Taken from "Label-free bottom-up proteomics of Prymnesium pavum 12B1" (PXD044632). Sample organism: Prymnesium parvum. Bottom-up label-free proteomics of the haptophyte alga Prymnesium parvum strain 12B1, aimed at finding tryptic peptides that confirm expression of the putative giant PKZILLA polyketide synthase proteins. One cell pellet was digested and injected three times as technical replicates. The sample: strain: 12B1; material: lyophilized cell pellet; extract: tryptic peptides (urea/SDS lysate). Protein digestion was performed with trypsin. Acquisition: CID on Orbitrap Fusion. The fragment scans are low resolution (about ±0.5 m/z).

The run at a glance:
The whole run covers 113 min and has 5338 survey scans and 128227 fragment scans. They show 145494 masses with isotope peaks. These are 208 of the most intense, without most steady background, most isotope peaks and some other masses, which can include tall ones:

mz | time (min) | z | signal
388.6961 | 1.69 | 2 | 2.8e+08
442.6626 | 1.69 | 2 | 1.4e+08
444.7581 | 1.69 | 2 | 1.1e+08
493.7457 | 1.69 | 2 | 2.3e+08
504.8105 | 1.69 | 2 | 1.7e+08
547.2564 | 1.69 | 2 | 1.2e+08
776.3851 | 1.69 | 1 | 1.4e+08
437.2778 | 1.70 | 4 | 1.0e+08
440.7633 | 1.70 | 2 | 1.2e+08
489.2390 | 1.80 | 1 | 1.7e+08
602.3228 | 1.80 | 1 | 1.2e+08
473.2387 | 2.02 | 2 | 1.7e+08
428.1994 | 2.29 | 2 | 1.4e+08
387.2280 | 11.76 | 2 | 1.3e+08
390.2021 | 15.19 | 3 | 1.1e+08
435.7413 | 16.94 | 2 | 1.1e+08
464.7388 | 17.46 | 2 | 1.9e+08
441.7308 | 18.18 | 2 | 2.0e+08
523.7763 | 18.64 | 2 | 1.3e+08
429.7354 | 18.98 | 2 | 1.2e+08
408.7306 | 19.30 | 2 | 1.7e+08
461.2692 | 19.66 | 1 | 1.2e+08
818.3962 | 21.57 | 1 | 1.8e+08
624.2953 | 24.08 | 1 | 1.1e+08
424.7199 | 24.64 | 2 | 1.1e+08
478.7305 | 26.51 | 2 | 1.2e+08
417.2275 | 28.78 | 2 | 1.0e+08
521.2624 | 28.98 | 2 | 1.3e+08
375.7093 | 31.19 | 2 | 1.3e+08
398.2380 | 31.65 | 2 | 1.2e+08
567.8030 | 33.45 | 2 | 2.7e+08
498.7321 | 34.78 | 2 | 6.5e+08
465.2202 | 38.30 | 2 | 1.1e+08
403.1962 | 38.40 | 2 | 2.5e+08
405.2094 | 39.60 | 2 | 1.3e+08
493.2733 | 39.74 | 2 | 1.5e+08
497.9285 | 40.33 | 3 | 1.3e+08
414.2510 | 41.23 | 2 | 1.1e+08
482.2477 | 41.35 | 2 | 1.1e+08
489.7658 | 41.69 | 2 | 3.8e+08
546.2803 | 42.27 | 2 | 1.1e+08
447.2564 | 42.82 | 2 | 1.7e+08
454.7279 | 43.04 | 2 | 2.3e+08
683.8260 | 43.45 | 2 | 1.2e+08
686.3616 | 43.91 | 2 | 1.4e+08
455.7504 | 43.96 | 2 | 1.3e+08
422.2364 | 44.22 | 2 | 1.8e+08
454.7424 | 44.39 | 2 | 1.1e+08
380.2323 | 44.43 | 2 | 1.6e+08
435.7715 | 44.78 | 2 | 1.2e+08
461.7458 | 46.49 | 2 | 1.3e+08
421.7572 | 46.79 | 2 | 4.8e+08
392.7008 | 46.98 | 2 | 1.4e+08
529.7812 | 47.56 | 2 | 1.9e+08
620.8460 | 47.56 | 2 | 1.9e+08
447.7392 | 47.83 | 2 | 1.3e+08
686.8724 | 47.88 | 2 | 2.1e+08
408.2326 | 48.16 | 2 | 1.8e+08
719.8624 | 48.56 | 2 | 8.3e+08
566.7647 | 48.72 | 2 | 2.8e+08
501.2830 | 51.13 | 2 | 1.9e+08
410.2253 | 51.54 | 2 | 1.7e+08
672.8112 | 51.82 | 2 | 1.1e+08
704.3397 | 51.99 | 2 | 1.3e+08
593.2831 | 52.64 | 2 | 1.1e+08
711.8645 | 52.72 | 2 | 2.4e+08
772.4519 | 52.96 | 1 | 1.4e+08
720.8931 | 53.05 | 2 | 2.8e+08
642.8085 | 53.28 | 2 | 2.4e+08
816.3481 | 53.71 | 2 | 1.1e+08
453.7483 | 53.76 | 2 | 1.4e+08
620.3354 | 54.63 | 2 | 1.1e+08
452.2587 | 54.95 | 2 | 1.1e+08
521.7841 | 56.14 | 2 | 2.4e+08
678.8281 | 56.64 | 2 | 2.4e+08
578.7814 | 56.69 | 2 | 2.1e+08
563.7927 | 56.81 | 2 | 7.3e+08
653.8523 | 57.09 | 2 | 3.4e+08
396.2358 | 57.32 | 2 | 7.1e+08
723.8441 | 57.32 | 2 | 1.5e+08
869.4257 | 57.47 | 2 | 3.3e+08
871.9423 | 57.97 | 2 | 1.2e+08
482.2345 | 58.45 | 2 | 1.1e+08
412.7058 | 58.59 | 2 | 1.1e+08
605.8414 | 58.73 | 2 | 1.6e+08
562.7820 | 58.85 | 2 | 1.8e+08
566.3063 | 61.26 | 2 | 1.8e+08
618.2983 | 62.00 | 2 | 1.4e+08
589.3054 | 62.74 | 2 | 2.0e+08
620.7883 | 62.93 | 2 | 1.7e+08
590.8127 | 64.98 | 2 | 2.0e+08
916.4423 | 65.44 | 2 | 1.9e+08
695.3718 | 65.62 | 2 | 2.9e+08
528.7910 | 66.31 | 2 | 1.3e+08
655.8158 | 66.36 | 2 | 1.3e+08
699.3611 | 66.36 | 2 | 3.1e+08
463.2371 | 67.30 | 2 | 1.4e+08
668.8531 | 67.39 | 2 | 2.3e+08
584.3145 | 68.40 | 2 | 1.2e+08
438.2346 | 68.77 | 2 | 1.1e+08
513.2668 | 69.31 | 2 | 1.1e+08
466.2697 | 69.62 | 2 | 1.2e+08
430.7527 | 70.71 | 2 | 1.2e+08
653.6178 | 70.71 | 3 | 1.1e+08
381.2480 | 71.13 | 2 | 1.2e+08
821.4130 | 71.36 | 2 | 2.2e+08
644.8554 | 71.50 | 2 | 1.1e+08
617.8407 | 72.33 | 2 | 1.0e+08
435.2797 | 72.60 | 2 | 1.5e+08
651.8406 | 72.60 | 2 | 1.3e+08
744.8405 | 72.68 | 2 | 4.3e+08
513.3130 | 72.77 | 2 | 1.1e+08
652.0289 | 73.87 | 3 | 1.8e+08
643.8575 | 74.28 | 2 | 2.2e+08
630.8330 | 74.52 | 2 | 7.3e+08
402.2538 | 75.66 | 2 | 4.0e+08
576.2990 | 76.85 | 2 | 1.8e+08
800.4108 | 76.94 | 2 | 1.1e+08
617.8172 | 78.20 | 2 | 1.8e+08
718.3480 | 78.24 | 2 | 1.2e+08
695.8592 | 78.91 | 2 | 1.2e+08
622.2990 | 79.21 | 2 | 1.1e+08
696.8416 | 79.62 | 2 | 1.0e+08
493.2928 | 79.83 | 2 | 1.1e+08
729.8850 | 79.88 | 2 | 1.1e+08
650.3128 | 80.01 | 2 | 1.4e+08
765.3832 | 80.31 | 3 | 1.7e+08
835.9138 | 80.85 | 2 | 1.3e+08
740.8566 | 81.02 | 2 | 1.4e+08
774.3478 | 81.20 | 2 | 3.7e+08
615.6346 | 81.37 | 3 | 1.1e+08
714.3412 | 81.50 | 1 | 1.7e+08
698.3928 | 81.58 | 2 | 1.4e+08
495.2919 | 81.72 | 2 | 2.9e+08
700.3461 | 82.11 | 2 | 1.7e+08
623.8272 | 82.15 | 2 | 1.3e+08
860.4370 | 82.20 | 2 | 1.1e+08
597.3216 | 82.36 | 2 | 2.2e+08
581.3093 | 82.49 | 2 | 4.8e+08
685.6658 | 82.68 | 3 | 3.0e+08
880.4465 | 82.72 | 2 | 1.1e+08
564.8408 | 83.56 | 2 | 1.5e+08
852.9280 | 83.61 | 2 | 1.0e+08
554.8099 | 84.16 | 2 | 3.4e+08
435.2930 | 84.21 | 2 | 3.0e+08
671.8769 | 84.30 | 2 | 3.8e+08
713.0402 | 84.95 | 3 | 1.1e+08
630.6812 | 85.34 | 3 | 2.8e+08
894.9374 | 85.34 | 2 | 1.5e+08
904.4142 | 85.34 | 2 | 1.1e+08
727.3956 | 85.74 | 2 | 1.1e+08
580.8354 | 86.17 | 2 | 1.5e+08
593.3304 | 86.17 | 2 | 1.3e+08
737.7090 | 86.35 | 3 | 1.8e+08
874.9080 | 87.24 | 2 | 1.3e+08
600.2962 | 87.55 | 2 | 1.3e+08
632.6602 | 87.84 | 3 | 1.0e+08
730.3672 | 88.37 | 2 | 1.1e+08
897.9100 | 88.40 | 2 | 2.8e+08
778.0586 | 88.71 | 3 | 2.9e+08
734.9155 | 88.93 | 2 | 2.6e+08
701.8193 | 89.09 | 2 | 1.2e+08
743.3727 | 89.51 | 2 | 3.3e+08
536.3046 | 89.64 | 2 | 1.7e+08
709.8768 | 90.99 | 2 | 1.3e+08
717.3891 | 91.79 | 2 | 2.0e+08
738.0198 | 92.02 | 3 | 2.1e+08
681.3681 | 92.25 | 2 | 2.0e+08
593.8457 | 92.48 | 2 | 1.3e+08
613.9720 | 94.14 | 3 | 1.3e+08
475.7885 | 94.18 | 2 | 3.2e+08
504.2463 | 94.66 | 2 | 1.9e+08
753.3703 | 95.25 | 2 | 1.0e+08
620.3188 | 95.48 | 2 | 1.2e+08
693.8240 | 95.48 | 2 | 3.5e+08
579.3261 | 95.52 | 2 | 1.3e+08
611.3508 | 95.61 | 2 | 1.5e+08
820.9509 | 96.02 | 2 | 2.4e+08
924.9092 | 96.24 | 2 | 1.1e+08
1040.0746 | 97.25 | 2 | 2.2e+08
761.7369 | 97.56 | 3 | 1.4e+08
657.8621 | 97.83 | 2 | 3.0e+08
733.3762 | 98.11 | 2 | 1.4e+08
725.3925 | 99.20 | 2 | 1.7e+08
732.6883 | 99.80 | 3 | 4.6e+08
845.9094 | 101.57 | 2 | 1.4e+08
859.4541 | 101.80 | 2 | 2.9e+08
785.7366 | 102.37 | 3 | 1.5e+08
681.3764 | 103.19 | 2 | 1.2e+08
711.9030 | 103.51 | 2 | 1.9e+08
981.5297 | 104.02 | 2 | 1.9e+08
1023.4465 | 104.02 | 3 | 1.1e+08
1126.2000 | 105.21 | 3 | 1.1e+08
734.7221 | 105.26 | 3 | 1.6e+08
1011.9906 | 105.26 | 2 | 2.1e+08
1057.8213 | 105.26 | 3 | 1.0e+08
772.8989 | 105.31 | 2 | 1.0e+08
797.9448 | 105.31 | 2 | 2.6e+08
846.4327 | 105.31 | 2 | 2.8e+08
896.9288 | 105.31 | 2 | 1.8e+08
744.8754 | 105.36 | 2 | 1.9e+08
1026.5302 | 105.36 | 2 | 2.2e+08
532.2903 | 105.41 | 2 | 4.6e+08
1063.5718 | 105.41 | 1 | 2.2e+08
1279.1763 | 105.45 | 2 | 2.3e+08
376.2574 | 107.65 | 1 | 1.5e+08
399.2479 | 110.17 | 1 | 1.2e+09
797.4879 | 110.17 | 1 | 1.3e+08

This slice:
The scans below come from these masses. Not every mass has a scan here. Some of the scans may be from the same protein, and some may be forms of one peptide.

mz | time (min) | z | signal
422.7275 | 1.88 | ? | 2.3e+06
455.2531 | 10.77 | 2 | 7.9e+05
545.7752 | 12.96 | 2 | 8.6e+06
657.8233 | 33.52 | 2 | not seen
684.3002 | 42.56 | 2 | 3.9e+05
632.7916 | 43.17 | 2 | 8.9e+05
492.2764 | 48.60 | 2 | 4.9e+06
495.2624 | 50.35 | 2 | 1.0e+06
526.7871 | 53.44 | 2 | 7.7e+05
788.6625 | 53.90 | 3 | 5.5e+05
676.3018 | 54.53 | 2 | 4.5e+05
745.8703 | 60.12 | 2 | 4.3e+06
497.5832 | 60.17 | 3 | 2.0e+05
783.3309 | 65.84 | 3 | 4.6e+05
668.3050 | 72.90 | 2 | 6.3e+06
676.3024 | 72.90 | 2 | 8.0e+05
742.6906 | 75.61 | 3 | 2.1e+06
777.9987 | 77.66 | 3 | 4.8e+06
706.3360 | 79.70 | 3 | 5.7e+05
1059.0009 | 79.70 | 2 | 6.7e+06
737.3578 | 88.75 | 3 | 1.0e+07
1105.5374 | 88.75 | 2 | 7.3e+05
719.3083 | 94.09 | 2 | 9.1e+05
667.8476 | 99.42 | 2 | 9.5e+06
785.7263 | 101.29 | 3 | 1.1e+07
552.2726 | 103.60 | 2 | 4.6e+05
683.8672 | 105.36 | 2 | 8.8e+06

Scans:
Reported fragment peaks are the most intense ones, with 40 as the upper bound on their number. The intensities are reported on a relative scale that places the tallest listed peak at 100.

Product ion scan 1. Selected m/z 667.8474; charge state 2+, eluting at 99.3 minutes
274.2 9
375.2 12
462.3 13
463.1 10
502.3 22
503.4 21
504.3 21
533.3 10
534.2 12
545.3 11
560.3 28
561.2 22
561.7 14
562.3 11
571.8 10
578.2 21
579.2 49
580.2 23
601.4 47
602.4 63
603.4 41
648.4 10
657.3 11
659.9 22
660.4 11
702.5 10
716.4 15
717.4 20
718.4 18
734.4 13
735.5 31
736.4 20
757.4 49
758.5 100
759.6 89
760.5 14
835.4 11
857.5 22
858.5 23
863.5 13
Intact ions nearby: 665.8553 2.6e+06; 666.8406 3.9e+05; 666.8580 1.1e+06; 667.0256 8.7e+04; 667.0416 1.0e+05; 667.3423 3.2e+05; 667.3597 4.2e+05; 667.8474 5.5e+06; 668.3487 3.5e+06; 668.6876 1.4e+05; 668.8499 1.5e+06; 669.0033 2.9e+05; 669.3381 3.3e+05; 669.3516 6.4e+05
Interpretation: ESDFVGVVDLVR
How sure: very strong, 99%
Marked peaks:
* 757.4 = y7
* 601.4 = y5
* 560.3 = b5-H2O
* 502.3 = y4
* 578.2 = b5
* 716.4 = b7-H2O
* 734.4 = b7
* 274.2 = y2

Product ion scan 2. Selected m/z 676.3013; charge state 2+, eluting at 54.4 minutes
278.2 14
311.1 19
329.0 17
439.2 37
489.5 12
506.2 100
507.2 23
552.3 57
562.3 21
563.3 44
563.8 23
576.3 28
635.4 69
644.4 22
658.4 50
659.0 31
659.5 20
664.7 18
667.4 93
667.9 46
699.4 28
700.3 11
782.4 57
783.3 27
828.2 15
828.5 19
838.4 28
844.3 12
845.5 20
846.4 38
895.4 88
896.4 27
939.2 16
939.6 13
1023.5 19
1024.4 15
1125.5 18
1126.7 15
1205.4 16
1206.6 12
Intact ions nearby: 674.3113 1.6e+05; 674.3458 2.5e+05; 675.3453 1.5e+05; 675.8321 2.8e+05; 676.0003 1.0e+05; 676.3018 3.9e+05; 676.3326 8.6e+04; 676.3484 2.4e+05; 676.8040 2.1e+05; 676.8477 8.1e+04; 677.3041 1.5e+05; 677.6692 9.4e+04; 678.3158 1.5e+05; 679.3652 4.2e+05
Interpretation: EAGAQLM(ox)EPMMK
How sure: very strong, 99%
Marked peaks:
* 506.2 = y4
* 667.4 = precursor-H2O^2
* 895.4 = y7
* 635.4 = y5
* 552.3 = b6-H2O
* 782.4 = y6
* 846.4 = b8
* 439.2 = b5-H2O
* 699.4 = b7-H2O
* 576.3 = y10^2
* 783.3 = y6 iso1
* 896.4 = y7 iso1
* 507.2 = y4 iso1
* 1023.5 = y8
* 311.1 = b4-H2O
* 329.0 = b4
* 1205.4 = b11
* 1024.4 = y8 iso1
* 278.2 = y2
* 1206.6 = b11 iso1

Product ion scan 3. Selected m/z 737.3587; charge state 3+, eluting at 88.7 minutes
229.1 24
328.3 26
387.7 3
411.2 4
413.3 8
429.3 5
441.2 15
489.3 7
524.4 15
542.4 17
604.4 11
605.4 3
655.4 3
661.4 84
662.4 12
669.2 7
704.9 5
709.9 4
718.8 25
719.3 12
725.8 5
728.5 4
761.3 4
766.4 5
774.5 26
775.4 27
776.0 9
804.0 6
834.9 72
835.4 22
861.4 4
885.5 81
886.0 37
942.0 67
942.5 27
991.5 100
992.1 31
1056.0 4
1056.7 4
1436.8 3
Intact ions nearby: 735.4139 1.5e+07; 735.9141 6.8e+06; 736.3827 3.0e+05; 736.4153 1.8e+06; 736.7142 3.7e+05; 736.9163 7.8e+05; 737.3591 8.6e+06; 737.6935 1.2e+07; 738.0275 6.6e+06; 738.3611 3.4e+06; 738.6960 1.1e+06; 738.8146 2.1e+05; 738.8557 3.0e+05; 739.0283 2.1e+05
Interpretation: VEVITPEEHMGDVIGDINSR
How sure: very strong, 99%
Marked peaks:
* 991.5 = y18^2
* 661.4 = y6
* 885.5 = y16^2
* 834.9 = y15^2
* 942.0 = y17^2
* 775.4 = b14^2
* 774.5 = y7
* 328.3 = b3
* 718.8 = b13^2
* 229.1 = b2
* 542.4 = b5
* 441.2 = b4
* 524.4 = b5-H2O
* 662.4 = y6 iso1
* 604.4 = y5
* 413.3 = a4
* 669.2 = b12^2
* 489.3 = y4
* 804.0 = b15^2
* 766.4 = b14-H2O^2
* 1056.0 = y19^2
* 709.9 = b13-H2O^2
* 861.4 = b16^2
* 387.7 = y7^2
* 1436.8 = b13
* 605.4 = y5 iso1

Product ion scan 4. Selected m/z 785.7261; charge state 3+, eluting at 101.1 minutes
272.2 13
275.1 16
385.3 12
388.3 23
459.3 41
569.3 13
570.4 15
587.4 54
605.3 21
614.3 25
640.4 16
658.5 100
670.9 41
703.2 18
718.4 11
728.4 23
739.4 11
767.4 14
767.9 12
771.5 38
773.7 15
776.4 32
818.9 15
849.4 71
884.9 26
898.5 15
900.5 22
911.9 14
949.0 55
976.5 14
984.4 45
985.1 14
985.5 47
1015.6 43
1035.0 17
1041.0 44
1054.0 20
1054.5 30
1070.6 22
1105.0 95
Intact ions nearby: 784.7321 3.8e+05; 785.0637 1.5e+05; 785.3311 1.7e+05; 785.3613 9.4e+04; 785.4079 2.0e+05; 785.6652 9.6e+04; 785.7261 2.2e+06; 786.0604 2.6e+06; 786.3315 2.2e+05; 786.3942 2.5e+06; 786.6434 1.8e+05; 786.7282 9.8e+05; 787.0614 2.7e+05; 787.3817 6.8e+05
Interpretation: none found

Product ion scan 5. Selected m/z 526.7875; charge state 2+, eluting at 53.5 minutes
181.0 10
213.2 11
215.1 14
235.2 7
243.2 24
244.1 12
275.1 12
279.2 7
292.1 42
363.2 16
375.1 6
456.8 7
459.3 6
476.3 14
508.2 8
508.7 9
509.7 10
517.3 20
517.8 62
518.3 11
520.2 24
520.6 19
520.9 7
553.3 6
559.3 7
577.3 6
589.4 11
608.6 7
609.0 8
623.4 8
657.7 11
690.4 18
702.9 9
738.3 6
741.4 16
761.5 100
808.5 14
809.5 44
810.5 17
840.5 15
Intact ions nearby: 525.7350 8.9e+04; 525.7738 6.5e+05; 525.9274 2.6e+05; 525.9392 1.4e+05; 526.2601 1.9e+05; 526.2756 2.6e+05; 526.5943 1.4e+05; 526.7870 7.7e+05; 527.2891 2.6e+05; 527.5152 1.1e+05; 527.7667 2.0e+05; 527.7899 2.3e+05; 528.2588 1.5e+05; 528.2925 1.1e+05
Interpretation: YQATLTSIR
How sure: very strong, 99%
Marked peaks:
* 761.5 = y7
* 517.8 = precursor-H2O^2
* 292.1 = b2
* 690.4 = y6
* 363.2 = b3
* 476.3 = y4
* 275.1 = b2-NH3
* 589.4 = y5
* 559.3 = b5-H2O
* 375.1 = y3
* 459.3 = y4-NH3
* 577.3 = b5

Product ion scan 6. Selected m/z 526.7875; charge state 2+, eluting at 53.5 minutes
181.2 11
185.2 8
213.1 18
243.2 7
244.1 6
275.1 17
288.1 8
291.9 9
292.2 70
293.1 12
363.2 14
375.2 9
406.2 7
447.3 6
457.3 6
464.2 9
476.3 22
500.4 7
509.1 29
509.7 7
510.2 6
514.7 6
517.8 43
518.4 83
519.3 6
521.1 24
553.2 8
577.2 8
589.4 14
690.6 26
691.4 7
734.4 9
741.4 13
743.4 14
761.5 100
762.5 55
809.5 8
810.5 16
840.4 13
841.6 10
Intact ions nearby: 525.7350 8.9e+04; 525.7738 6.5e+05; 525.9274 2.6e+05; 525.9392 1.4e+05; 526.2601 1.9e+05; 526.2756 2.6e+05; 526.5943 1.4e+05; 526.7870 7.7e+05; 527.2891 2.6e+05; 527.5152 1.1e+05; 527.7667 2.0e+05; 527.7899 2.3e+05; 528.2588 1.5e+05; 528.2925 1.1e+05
The same precursor as scan 5 and at about the same time. Recurring here: scan 5's b2, b3, b5, y3, y4, y5, y6 and y7.
Interpretation: YQATLTSIR
How sure: very strong, 99%
Marked peaks:
* 761.5 = y7
* 292.2 = b2
* 762.5 = y7 iso1
* 517.8 = precursor-H2O^2
* 690.6 = y6
* 476.3 = y4
* 275.1 = b2-NH3
* 743.4 = y7-H2O
* 589.4 = y5
* 363.2 = b3
* 464.2 = b4
* 375.2 = y3
* 288.1 = y2
* 577.2 = b5
* 691.4 = y6 iso1
* 447.3 = b4-NH3

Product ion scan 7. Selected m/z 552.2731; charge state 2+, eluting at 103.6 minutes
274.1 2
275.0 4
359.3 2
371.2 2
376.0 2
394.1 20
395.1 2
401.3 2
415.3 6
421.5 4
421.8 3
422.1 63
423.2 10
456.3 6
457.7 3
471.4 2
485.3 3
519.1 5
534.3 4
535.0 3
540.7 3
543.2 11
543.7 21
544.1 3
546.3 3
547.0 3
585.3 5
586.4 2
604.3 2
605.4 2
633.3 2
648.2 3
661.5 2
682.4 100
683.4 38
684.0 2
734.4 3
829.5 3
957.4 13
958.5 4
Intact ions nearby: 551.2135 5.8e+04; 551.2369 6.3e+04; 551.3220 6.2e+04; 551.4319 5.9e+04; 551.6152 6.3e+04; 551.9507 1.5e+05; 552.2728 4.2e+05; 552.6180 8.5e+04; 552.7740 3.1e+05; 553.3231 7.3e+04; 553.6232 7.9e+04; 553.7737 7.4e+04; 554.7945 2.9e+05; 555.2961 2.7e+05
Interpretation: (fo)-MDFPEPVIK
How sure: strong, 90%
Marked peaks:
* 682.4 = y6
* 422.1 = b3
* 683.4 = y6 iso1
* 394.1 = a3
* 957.4 = b8
* 543.2 = precursor-H2O^2
* 423.2 = b3 iso1
* 415.3 = y7^2
* 456.3 = y4
* 519.1 = b4
* 585.3 = y5
* 958.5 = b8 iso1
* 275.0 = b2
* 648.2 = b5
* 829.5 = y7
* 359.3 = y3
* 586.4 = y5 iso1

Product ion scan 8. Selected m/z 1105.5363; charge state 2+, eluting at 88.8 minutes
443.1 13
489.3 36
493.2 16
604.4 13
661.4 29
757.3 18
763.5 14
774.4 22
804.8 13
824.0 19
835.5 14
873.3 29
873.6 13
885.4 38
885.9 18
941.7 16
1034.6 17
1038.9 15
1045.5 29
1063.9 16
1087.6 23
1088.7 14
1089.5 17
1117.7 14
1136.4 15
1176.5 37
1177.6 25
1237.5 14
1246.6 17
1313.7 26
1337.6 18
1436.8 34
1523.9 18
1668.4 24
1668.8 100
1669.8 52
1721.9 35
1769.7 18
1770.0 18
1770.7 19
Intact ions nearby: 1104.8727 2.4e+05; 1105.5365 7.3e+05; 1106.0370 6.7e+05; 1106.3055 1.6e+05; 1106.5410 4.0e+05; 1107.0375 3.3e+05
The same neutral mass as scan 3, in a different charge state and at about the same time. Shared peaks include scan 3's b13, y4, y5, y6, y7 and y16^2.
Interpretation: VEVITPEEHMGDVIGDINSR
How sure: very strong, 99%
Marked peaks:
* 1668.8 = y15
* 1669.8 = y15 iso1
* 885.4 = y16^2
* 1176.5 = y11
* 489.3 = y4
* 1721.9 = b16
* 1436.8 = b13
* 873.3 = y8
* 1045.5 = y10
* 661.4 = y6
* 1313.7 = y12
* 1177.6 = y11 iso1
* 774.4 = y7
* 1769.7 = y16
* 1337.6 = b12
* 757.3 = y7-NH3
* 1034.6 = b9
* 604.4 = y5

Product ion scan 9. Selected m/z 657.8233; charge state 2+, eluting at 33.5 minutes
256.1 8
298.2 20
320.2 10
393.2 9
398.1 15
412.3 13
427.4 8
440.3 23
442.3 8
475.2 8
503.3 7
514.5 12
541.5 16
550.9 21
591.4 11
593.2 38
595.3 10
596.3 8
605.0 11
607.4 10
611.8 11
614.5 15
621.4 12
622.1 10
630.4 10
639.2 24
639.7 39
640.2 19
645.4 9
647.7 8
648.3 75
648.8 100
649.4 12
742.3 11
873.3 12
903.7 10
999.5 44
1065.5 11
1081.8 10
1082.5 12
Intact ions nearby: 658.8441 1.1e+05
Interpretation: IAEQMQSSPAPR
How sure: strong, 90%
Marked peaks:
* 648.8 = precursor-H2O^2
* 440.3 = y4
* 614.5 = y6
* 873.3 = y8
* 742.3 = y7
* 442.3 = b4

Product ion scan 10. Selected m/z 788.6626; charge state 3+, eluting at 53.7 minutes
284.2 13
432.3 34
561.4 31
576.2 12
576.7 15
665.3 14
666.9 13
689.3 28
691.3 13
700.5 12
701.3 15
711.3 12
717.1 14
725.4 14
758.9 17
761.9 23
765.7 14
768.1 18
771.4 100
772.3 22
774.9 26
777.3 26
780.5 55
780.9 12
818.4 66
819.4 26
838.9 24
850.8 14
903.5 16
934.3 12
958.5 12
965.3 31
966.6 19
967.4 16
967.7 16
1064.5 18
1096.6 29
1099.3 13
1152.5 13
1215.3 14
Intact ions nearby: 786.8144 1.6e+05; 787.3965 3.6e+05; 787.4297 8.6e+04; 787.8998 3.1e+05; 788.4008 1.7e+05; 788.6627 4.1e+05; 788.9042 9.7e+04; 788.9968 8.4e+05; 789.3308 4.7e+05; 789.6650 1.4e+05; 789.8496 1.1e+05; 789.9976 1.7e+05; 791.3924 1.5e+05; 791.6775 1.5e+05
Interpretation: IGEVHEGGATM(ox)DWM(ox)EQEQER
How sure: strong, 90%
Marked peaks:
* 818.4 = y6
* 432.3 = y3
* 561.4 = y4
* 965.3 = y7
* 689.3 = y5
* 819.4 = y6 iso1
* 665.3 = b6
* 691.3 = b13-H2O^2
* 700.5 = b13^2

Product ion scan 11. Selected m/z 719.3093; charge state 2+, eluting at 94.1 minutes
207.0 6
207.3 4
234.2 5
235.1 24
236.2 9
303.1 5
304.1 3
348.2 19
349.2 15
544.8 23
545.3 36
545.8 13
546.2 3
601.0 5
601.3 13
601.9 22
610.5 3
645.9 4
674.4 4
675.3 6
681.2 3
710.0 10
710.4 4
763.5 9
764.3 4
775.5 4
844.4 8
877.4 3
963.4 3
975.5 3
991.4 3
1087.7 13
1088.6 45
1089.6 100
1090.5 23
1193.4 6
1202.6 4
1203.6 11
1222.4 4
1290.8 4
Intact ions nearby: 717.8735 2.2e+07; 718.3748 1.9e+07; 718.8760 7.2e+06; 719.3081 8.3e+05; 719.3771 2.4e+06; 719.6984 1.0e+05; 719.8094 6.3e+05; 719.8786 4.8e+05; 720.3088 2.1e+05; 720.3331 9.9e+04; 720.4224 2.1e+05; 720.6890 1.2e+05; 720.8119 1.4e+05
Interpretation: FPSMMYAFNSDK
How sure: very strong, 98%
Marked peaks:
* 1089.6 = b9
* 1090.5 = b9 iso1
* 544.8 = y9-H2O^2
* 710.0 = precursor-H2O^2
* 844.4 = y7
* 1193.4 = y10
* 645.9 = y11^2
* 610.5 = y5
* 681.2 = y6

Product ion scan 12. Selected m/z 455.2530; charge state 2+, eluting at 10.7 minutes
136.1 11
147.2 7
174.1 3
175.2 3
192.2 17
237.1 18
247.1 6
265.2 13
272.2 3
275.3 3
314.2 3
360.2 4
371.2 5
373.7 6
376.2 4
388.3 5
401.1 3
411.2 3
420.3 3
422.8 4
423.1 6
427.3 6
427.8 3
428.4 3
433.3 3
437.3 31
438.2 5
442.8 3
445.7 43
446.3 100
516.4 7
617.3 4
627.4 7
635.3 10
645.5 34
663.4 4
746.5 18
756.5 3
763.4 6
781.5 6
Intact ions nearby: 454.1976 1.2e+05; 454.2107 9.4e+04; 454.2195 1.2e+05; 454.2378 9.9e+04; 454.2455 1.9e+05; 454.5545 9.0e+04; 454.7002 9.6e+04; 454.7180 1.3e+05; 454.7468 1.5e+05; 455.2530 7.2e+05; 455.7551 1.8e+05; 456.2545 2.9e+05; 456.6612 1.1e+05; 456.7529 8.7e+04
Interpretation: YTEQLKK
How sure: very strong, 99%
Marked peaks:
* 446.3 = precursor-H2O^2
* 645.5 = y5
* 237.1 = a2
* 746.5 = y6
* 265.2 = b2
* 635.3 = b5
* 516.4 = y4
* 147.2 = y1
* 627.4 = y5-H2O
* 763.4 = b6
* 247.1 = b2-H2O
* 388.3 = y3
* 376.2 = b3-H2O
* 617.3 = b5-H2O
* 275.3 = y2

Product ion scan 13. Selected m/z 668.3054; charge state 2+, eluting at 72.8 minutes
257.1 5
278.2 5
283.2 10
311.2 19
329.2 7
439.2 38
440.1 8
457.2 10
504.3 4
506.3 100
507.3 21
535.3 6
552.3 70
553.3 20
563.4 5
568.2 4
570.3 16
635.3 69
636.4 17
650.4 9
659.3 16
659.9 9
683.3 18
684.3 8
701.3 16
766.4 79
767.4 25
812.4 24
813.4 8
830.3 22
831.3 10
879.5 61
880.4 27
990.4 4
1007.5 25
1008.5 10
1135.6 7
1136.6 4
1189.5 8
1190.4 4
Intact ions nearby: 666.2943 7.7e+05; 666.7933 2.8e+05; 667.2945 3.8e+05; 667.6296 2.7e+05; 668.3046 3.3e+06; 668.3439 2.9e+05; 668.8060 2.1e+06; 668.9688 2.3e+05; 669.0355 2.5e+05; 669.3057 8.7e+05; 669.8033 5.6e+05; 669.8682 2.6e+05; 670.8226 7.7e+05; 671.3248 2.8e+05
Against scan 2, this peptide measures about 15.99 Da lighter. Shared peaks include scan 2's b4, y2, y4 and y5. Moved by the same mass: that scan's b8 to 830.3, b11 to 1189.5, y6 to 766.4, y7 to 879.5, y8 to 1007.5.
Interpretation: EAGAQLMEPMMK
How sure: very strong, 99%
Marked peaks:
* 506.3 = y4
* 766.4 = y6
* 552.3 = b6-H2O
* 635.3 = y5
* 879.5 = y7
* 439.2 = b5-H2O
* 880.4 = y7 iso1
* 1007.5 = y8
* 767.4 = y6 iso1
* 812.4 = b8-H2O
* 830.3 = b8
* 507.3 = y4 iso1
* 553.3 = b6-H2O iso1
* 311.2 = b4-H2O
* 683.3 = b7-H2O
* 636.4 = y5 iso1
* 701.3 = b7
* 570.3 = b6
* 659.3 = precursor-H2O^2
* 831.3 = b8 iso1
* 1008.5 = y8 iso1
* 457.2 = b5
* 1189.5 = b11
* 1135.6 = y10
* 329.2 = b4
* 278.2 = y2
* 1190.4 = b11 iso1
* 1136.6 = y10 iso1
* 990.4 = y8-NH3
* 568.2 = y10^2
* 504.3 = y8^2

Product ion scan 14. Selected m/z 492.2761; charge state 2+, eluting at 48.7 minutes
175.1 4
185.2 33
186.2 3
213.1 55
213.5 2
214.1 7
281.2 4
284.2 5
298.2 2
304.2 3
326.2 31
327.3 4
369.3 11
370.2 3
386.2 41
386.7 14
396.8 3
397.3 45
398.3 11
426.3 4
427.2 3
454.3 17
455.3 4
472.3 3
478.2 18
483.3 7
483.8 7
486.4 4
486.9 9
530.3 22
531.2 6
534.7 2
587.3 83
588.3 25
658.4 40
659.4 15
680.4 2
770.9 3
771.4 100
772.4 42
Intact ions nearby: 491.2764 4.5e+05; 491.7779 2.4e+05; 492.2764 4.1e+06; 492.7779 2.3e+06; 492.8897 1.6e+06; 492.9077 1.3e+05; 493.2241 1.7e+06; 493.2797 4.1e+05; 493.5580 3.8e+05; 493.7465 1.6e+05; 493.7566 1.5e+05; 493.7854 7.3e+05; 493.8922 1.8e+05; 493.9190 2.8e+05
Interpretation: LVLAGPEER
How sure: very strong, 99%
Marked peaks:
* 771.4 = y7
* 587.3 = y5
* 213.1 = b2
* 397.3 = b4
* 772.4 = y7 iso1
* 386.2 = y7^2
* 658.4 = y6
* 185.2 = a2
* 326.2 = b3
* 588.3 = y5 iso1
* 530.3 = y4
* 454.3 = b5
* 659.4 = y6 iso1
* 369.3 = a4
* 398.3 = b4 iso1
* 483.3 = precursor-H2O^2
* 531.2 = y4 iso1
* 426.3 = a5
* 175.1 = y1
* 455.3 = b5 iso1
* 304.2 = y2
* 298.2 = a3
* 680.4 = b7

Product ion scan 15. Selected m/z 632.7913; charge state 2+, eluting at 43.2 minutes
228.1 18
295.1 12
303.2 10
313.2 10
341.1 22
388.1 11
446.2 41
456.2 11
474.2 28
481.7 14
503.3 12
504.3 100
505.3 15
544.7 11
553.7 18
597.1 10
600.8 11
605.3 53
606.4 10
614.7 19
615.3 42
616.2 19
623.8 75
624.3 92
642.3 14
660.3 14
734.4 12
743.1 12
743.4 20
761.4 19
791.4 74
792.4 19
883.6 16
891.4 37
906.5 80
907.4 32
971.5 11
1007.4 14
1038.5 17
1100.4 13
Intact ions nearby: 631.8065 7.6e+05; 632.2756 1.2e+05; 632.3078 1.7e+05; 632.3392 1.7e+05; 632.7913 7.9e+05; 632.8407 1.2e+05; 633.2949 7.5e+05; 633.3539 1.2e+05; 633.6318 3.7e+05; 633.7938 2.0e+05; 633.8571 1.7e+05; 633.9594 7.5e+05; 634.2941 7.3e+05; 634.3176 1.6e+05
Interpretation: GTSIDGETPMTR
How sure: very strong, 99%
Marked peaks:
* 504.3 = y4
* 906.5 = y8
* 623.8 = precursor-H2O^2
* 791.4 = y7
* 605.3 = y5
* 446.2 = a5
* 907.4 = y8 iso1
* 474.2 = b5
* 341.1 = b4-H2O
* 743.4 = b8-H2O
* 792.4 = y7 iso1
* 761.4 = b8
* 228.1 = b3-H2O
* 505.3 = y4 iso1
* 660.3 = b7
* 642.3 = b7-H2O
* 734.4 = y6
* 503.3 = a6
* 971.5 = b10-H2O
* 456.2 = b5-H2O
* 606.4 = y5 iso1

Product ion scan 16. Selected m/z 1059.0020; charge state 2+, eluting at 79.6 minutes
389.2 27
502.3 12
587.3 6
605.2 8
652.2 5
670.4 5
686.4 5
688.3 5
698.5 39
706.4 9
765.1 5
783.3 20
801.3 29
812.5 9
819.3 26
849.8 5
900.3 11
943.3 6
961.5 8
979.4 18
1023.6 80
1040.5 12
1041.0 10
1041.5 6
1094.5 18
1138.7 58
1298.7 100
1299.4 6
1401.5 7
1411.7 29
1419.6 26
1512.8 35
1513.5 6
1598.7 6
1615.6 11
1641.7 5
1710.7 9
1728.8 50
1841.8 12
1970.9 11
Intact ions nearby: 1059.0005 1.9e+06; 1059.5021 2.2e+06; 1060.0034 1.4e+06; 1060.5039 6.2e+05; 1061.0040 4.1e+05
Interpretation: DTTTGETLC(cam)DPNNPVILEK
How sure: very strong, 99%
Marked peaks:
* 1298.7 = y11
* 1023.6 = y9
* 1138.7 = y10
* 1728.8 = b16
* 698.5 = y6
* 1512.8 = y13
* 1411.7 = y12
* 801.3 = b8-H2O
* 389.2 = y3
* 1419.6 = b13
* 819.3 = b8
* 1094.5 = b10
* 979.4 = b9
* 1841.8 = b17
* 502.3 = y4
* 1615.6 = b15
* 1970.9 = b18
* 900.3 = y16^2
* 1710.7 = b16-H2O
* 706.4 = b7 or y12^2
* 812.5 = y7
* 605.2 = b6
* 961.5 = b9-H2O
* 1401.5 = b13-H2O
* 587.3 = b6-H2O
* 1598.7 = b15-NH3
* 1641.7 = y14
* 688.3 = b7-H2O
* 849.8 = y15^2

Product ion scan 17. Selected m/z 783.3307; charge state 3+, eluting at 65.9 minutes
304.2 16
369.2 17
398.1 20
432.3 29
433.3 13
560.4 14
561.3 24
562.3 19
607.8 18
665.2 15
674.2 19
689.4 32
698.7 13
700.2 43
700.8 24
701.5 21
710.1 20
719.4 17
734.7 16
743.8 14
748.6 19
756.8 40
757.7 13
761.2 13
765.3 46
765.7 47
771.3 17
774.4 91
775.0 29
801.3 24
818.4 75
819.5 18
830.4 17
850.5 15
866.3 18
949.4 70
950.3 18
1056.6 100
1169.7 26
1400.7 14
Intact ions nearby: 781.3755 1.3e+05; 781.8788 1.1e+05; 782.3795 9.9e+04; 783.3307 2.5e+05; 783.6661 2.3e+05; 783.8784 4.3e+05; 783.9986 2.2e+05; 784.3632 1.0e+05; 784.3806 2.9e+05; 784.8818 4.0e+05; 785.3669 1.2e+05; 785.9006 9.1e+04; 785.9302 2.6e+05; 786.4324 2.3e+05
Compared with scan 10, the neutral mass is about 16.00 Da lighter. The peaks in common include scan 10's b6, b13^2, y3, y4, y5 and y6. Shifted by that mass: that scan's y7 to 949.4.
Interpretation: IGEVHEGGATM(ox)DWMEQEQER
How sure: strong, 90%
Marked peaks:
* 818.4 = y6
* 949.4 = y7
* 765.7 = b14^2
* 700.2 = b13^2
* 756.8 = b14-H2O^2
* 689.4 = y5
* 432.3 = y3
* 561.3 = y4
* 801.3 = y6-NH3
* 950.3 = y7 iso1
* 819.5 = y6 iso1
* 830.4 = b15^2
* 304.2 = y2
* 850.5 = b9
* 665.2 = b6

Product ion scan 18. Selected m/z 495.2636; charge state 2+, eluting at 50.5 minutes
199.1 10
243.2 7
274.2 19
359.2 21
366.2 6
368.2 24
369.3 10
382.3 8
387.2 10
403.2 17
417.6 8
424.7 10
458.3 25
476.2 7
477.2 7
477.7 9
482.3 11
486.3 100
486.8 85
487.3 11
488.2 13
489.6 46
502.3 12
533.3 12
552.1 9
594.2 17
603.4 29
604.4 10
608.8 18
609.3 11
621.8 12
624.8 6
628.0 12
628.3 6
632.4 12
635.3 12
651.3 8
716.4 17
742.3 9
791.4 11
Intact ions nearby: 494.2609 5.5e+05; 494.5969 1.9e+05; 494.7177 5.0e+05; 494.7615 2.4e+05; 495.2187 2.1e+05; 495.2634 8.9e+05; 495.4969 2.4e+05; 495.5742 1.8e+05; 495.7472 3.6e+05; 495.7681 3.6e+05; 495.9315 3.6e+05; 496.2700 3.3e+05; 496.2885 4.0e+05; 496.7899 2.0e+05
Interpretation: DGTLTVEVR
How sure: very strong, 99%
Marked peaks:
* 486.3 = precursor-H2O^2
* 603.4 = y5
* 359.2 = a4 or y6^2
* 274.2 = y2 or b3
* 716.4 = y6
* 403.2 = y3
* 488.2 = b5
* 502.3 = y4
* 387.2 = b4
* 604.4 = y5 iso1

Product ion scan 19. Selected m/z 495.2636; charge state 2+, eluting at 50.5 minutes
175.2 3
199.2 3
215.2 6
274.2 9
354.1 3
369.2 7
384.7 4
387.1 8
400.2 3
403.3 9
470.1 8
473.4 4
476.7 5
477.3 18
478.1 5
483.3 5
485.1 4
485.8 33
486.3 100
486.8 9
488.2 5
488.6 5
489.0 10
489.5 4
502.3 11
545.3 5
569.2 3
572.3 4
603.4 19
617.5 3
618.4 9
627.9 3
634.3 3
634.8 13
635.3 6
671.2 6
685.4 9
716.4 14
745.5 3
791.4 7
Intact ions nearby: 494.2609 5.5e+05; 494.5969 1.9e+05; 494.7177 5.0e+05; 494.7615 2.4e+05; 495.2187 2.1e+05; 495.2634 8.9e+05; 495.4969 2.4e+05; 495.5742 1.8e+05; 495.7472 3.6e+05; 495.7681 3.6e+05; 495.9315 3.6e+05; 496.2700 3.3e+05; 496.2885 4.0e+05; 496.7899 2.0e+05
Same precursor as scan 18 and at about the same time. Shared peaks include scan 18's b4, b5, y3, y4, y5 and y6.
Interpretation: DGTLTVEVR
How sure: very strong, 99%
Marked peaks:
* 486.3 = precursor-H2O^2
* 603.4 = y5
* 716.4 = y6
* 502.3 = y4
* 274.2 = b3 or y2
* 403.3 = y3
* 387.1 = b4
* 470.1 = b5-H2O
* 369.2 = b4-H2O
* 488.2 = b5
* 175.2 = y1
* 569.2 = b6-H2O

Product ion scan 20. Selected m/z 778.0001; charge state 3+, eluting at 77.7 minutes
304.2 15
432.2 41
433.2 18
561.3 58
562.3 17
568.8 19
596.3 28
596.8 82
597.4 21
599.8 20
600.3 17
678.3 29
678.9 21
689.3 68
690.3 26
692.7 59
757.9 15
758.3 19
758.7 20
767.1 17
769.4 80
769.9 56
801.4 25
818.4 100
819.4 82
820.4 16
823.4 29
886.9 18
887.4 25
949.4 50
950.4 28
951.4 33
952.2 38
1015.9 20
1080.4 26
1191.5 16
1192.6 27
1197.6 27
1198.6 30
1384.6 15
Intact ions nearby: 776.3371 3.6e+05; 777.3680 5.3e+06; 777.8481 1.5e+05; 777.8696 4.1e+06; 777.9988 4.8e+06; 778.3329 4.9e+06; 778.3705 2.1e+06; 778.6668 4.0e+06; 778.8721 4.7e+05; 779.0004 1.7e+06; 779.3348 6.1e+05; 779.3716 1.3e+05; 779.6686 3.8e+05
Against scan 17, this peptide measures about 15.99 Da lighter. Shared peaks include scan 17's y2, y3, y4, y5, y6 and y7. Shifted by that mass, divided by the ion's charge: scan 17's b13^2 to 692.7.
Interpretation: IGEVHEGGATMDWMEQEQER
How sure: strong, 90%
Marked peaks:
* 818.4 = y6
* 689.3 = y5
* 692.7 = b13^2
* 561.3 = y4
* 949.4 = y7
* 432.2 = y3
* 951.4 = b10 or b17^2
* 678.3 = y17^3
* 950.4 = y7 iso1
* 1197.6 = b12
* 690.3 = y5 iso1
* 801.4 = y6-NH3
* 758.3 = b14^2
* 562.3 = y4 iso1
* 304.2 = y2

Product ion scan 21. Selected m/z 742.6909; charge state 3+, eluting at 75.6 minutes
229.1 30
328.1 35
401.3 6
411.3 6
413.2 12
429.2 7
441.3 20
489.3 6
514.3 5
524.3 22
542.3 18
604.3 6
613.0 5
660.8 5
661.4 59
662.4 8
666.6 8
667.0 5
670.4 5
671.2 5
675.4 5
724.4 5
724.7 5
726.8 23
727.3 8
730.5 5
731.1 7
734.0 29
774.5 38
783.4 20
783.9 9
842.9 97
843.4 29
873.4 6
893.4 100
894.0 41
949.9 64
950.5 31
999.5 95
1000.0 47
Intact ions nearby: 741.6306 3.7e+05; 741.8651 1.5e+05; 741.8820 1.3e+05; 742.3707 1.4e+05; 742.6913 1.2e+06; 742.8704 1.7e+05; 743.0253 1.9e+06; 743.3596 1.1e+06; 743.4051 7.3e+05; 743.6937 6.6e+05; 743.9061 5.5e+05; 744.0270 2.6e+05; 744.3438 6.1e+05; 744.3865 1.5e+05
Relative to scan 8, the neutral mass is about 15.99 Da heavier. Recurring here: scan 8's y4, y5, y6, y7 and y8. Shifted by that mass, divided by the ion's charge: scan 8's y16^2 to 893.4.
Interpretation: VEVITPEEHM(ox)GDVIGDINSR
How sure: strong, 90%
Marked peaks:
* 893.4 = y16^2
* 842.9 = y15^2
* 999.5 = y18^2
* 949.9 = y17^2
* 661.4 = y6
* 774.5 = y7
* 328.1 = b3
* 229.1 = b2
* 726.8 = b13^2
* 524.3 = b5-H2O
* 783.4 = b14^2
* 441.3 = b4
* 542.3 = b5
* 413.2 = a4
* 662.4 = y6 iso1
* 489.3 = y4
* 873.4 = y8
* 604.3 = y5

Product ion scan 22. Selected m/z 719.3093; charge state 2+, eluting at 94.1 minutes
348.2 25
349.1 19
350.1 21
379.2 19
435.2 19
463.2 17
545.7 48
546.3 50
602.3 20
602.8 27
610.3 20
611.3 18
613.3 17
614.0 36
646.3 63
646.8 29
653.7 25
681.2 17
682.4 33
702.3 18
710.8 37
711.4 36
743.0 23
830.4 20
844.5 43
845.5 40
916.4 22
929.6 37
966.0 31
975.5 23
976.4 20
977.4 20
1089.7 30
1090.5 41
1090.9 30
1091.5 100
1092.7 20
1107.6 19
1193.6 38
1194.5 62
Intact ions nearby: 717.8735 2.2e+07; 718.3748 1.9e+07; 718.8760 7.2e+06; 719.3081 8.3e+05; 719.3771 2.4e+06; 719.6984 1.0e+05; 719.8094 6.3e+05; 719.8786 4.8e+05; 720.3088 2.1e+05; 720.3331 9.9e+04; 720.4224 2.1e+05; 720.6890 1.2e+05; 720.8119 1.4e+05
Same precursor as scan 11 and at about the same time. Recurring here: that scan's y5, y6, y7 and y10.
Interpretation: FPSMMYAFNSDK
How sure: very strong, 99%
Marked peaks:
* 844.5 = y7
* 1193.6 = y10
* 975.5 = y8 or b8
* 610.3 = y5
* 681.2 = y6
* 463.2 = b4 or y4

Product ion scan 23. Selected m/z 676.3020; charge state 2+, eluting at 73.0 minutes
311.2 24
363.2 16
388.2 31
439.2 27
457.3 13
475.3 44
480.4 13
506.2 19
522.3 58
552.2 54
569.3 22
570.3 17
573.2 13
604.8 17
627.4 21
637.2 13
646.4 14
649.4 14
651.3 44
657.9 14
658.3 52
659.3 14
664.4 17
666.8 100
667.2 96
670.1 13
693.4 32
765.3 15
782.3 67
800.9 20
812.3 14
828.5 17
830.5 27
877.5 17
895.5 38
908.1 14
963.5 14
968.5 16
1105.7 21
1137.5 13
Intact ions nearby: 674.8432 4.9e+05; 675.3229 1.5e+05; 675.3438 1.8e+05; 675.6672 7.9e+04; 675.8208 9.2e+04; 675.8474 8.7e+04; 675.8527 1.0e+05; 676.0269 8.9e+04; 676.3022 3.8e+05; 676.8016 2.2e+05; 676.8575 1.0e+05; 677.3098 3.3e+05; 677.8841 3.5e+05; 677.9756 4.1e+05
Interpretation: EAGAQLMEPM(ox)MK
How sure: weak, 45%
Runners-up: EAGAQLMEPMM(ox)K (weak, 45%)
Positional isomers that this scan does not fully resolve.
Marked peaks (first sequence):
* 667.2 = precursor-H2O^2
* 782.3 = y6
* 522.3 = y4
* 552.2 = b6-H2O
* 651.3 = y5
* 895.5 = y7
* 830.5 = b8
* 439.2 = b5-H2O
* 311.2 = b4-H2O
* 570.3 = b6
* 765.3 = y6-NH3
* 812.3 = b8-H2O
* 457.3 = b5

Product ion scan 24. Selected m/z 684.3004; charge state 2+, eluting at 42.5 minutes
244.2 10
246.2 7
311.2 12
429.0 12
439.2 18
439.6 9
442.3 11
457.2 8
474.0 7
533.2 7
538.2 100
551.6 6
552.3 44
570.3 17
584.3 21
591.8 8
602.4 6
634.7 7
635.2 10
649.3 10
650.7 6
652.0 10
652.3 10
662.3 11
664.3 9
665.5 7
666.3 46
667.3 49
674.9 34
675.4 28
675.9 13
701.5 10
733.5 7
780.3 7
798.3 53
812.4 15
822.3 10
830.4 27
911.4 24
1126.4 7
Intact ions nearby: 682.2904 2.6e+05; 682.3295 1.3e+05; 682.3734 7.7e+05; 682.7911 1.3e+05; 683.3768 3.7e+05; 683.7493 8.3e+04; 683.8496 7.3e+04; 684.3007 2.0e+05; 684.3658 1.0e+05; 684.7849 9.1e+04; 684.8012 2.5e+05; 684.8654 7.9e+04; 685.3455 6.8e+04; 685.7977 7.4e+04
Relative to scan 2, this peptide measures about 16.00 Da heavier. Moved by the same mass, divided by the ion's charge: that scan's y6 to 798.3, y7 to 911.4, y10^2 to 584.3.
Interpretation: EAGAQLMEPM(ox)M(ox)K
How sure: strong, 90%
Marked peaks:
* 538.2 = y4
* 798.3 = y6
* 667.3 = y5
* 552.3 = b6-H2O
* 674.9 = precursor-H2O^2
* 830.4 = b8
* 911.4 = y7
* 584.3 = y10^2
* 439.2 = b5-H2O
* 570.3 = b6
* 812.4 = b8-H2O
* 311.2 = b4-H2O
* 649.3 = y5-H2O
* 457.2 = b5
* 780.3 = y6-H2O

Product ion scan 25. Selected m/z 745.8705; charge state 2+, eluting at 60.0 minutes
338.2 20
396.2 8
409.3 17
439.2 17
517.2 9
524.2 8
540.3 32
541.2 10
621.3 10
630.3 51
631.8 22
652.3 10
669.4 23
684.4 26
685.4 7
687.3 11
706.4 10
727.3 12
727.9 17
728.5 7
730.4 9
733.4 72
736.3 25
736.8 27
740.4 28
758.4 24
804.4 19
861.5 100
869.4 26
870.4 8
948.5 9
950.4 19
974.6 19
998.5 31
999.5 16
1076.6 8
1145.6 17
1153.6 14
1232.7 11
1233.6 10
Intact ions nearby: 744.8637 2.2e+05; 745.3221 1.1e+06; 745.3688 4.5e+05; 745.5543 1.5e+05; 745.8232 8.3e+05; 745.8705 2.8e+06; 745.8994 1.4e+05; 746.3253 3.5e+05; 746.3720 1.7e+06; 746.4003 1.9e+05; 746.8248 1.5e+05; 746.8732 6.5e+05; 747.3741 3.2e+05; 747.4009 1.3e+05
Interpretation: VEC(cam)QIGAPQVAYR
How sure: very strong, 99%
Marked peaks:
* 861.5 = y8
* 733.4 = y6
* 630.3 = b5
* 740.4 = b7-H2O
* 736.8 = precursor-H2O^2
* 758.4 = b7
* 669.4 = b6-H2O
* 631.8 = y11^2
* 338.2 = y2
* 804.4 = y7
* 974.6 = y9
* 409.3 = y3
* 1153.6 = b11
* 687.3 = b6
* 517.2 = b4
* 730.4 = a7

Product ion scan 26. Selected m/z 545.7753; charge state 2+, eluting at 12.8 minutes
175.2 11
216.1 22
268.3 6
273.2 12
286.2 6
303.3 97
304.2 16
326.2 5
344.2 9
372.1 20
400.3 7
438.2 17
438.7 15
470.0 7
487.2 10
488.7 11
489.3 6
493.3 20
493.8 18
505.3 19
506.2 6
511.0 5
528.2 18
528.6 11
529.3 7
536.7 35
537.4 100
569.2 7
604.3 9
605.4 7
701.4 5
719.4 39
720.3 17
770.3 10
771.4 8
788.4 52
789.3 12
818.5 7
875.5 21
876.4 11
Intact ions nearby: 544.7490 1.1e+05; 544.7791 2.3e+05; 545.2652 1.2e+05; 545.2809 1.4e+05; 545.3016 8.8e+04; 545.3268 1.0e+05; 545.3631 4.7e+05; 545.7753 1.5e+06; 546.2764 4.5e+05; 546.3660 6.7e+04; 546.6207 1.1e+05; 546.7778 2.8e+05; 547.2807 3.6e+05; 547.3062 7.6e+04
Interpretation: NTGVDVSDKR
How sure: very strong, 99%
Marked peaks:
* 303.3 = y2
* 788.4 = b8
* 719.4 = y6
* 536.7 = precursor-H2O^2
* 216.1 = b2
* 875.5 = y8
* 372.1 = b4
* 505.3 = y4
* 438.2 = y8^2
* 720.3 = y6 iso1
* 789.3 = b8 iso1
* 273.2 = b3
* 175.2 = y1
* 876.4 = y8 iso1
* 488.7 = y9^2
* 770.3 = b8-H2O
* 487.2 = b5
* 604.3 = y5
* 344.2 = a4
* 818.5 = y7
* 400.3 = y3-H2O
* 569.2 = b6-NH3
* 286.2 = y2-NH3
* 506.2 = y4 iso1
* 701.4 = y6-H2O

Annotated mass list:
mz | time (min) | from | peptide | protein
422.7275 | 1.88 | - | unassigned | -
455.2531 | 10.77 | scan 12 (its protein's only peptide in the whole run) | YTEQLKK | Charged multivesicular body protein 5 (A0AB34J567) (rests on one peptide)
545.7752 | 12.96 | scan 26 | NTGVDVSDKR | Elongation factor G, mitochondrial (A0AB34JSS2)
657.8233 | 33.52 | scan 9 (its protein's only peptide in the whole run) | IAEQMQSSPAPR | DNA topoisomerase (A0AB34IGD2) (rests on one peptide)
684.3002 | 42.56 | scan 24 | EAGAQLMEPM(ox)M(ox)K | Elongation factor G, mitochondrial (A0AB34JSS2)
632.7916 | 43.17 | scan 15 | GTSIDGETPMTR | Elongation factor G, mitochondrial (A0AB34JSS2)
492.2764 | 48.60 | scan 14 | LVLAGPEER | Glutathione-disulfide reductase (A0AB34JAR2)
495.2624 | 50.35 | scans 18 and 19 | DGTLTVEVR | Glutathione-disulfide reductase (A0AB34JAR2)
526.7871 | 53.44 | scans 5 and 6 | YQATLTSIR | Magnesium transporter (A0AB34J1L0)
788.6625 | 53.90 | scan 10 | IGEVHEGGATM(ox)DWM(ox)EQEQER | Elongation factor G, mitochondrial (A0AB34JSS2)
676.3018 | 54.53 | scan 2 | EAGAQLM(ox)EPMMK | Elongation factor G, mitochondrial (A0AB34JSS2)
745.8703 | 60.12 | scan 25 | VEC(cam)QIGAPQVAYR | Elongation factor G, mitochondrial (A0AB34JSS2)
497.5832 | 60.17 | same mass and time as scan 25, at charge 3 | VEC(cam)QIGAPQVAYR | Elongation factor G, mitochondrial (A0AB34JSS2)
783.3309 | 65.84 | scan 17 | IGEVHEGGATM(ox)DWMEQEQER | Elongation factor G, mitochondrial (A0AB34JSS2)
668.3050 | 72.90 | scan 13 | EAGAQLMEPMMK | Elongation factor G, mitochondrial (A0AB34JSS2)
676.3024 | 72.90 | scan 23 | EAGAQLMEPM(ox)MK (site uncertain) | Elongation factor G, mitochondrial (A0AB34JSS2)
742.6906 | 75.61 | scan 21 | VEVITPEEHM(ox)GDVIGDINSR | Elongation factor G, mitochondrial (A0AB34JSS2)
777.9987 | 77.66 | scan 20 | IGEVHEGGATMDWMEQEQER | Elongation factor G, mitochondrial (A0AB34JSS2)
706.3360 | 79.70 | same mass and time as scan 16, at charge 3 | DTTTGETLC(cam)DPNNPVILEK | Elongation factor G, mitochondrial (A0AB34JSS2)
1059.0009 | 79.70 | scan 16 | DTTTGETLC(cam)DPNNPVILEK | Elongation factor G, mitochondrial (A0AB34JSS2)
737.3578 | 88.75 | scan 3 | VEVITPEEHMGDVIGDINSR | Elongation factor G, mitochondrial (A0AB34JSS2)
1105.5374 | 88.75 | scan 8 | VEVITPEEHMGDVIGDINSR | Elongation factor G, mitochondrial (A0AB34JSS2)
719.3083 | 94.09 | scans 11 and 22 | FPSMMYAFNSDK | Glutathione-disulfide reductase (A0AB34JAR2)
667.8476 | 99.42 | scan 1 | ESDFVGVVDLVR | Elongation factor G, mitochondrial (A0AB34JSS2)
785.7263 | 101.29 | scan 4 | unassigned | -
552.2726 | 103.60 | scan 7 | (fo)-MDFPEPVIK | Elongation factor G, mitochondrial (A0AB34JSS2)
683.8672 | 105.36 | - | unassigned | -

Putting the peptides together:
- Scans 1, 2, 3, 7, 8, 10, 13, 15, 16, 17, 20, 21, 23, 24, 25 and 26: 9 peptides of Elongation factor G, mitochondrial (AB1Y20_018952, A0AB34JSS2). These scans cover residues 31-40, 77-96, 206-217, 327-338, 419-446, 508-520 and 636-667 of its 739 residues.
- Scans 11, 14, 18, 19 and 22: 3 peptides of Glutathione-disulfide reductase (AB1Y20_002319, A0AB34JAR2). These scans cover residues 262-270, 403-414 and 423-431 of its 531 residues.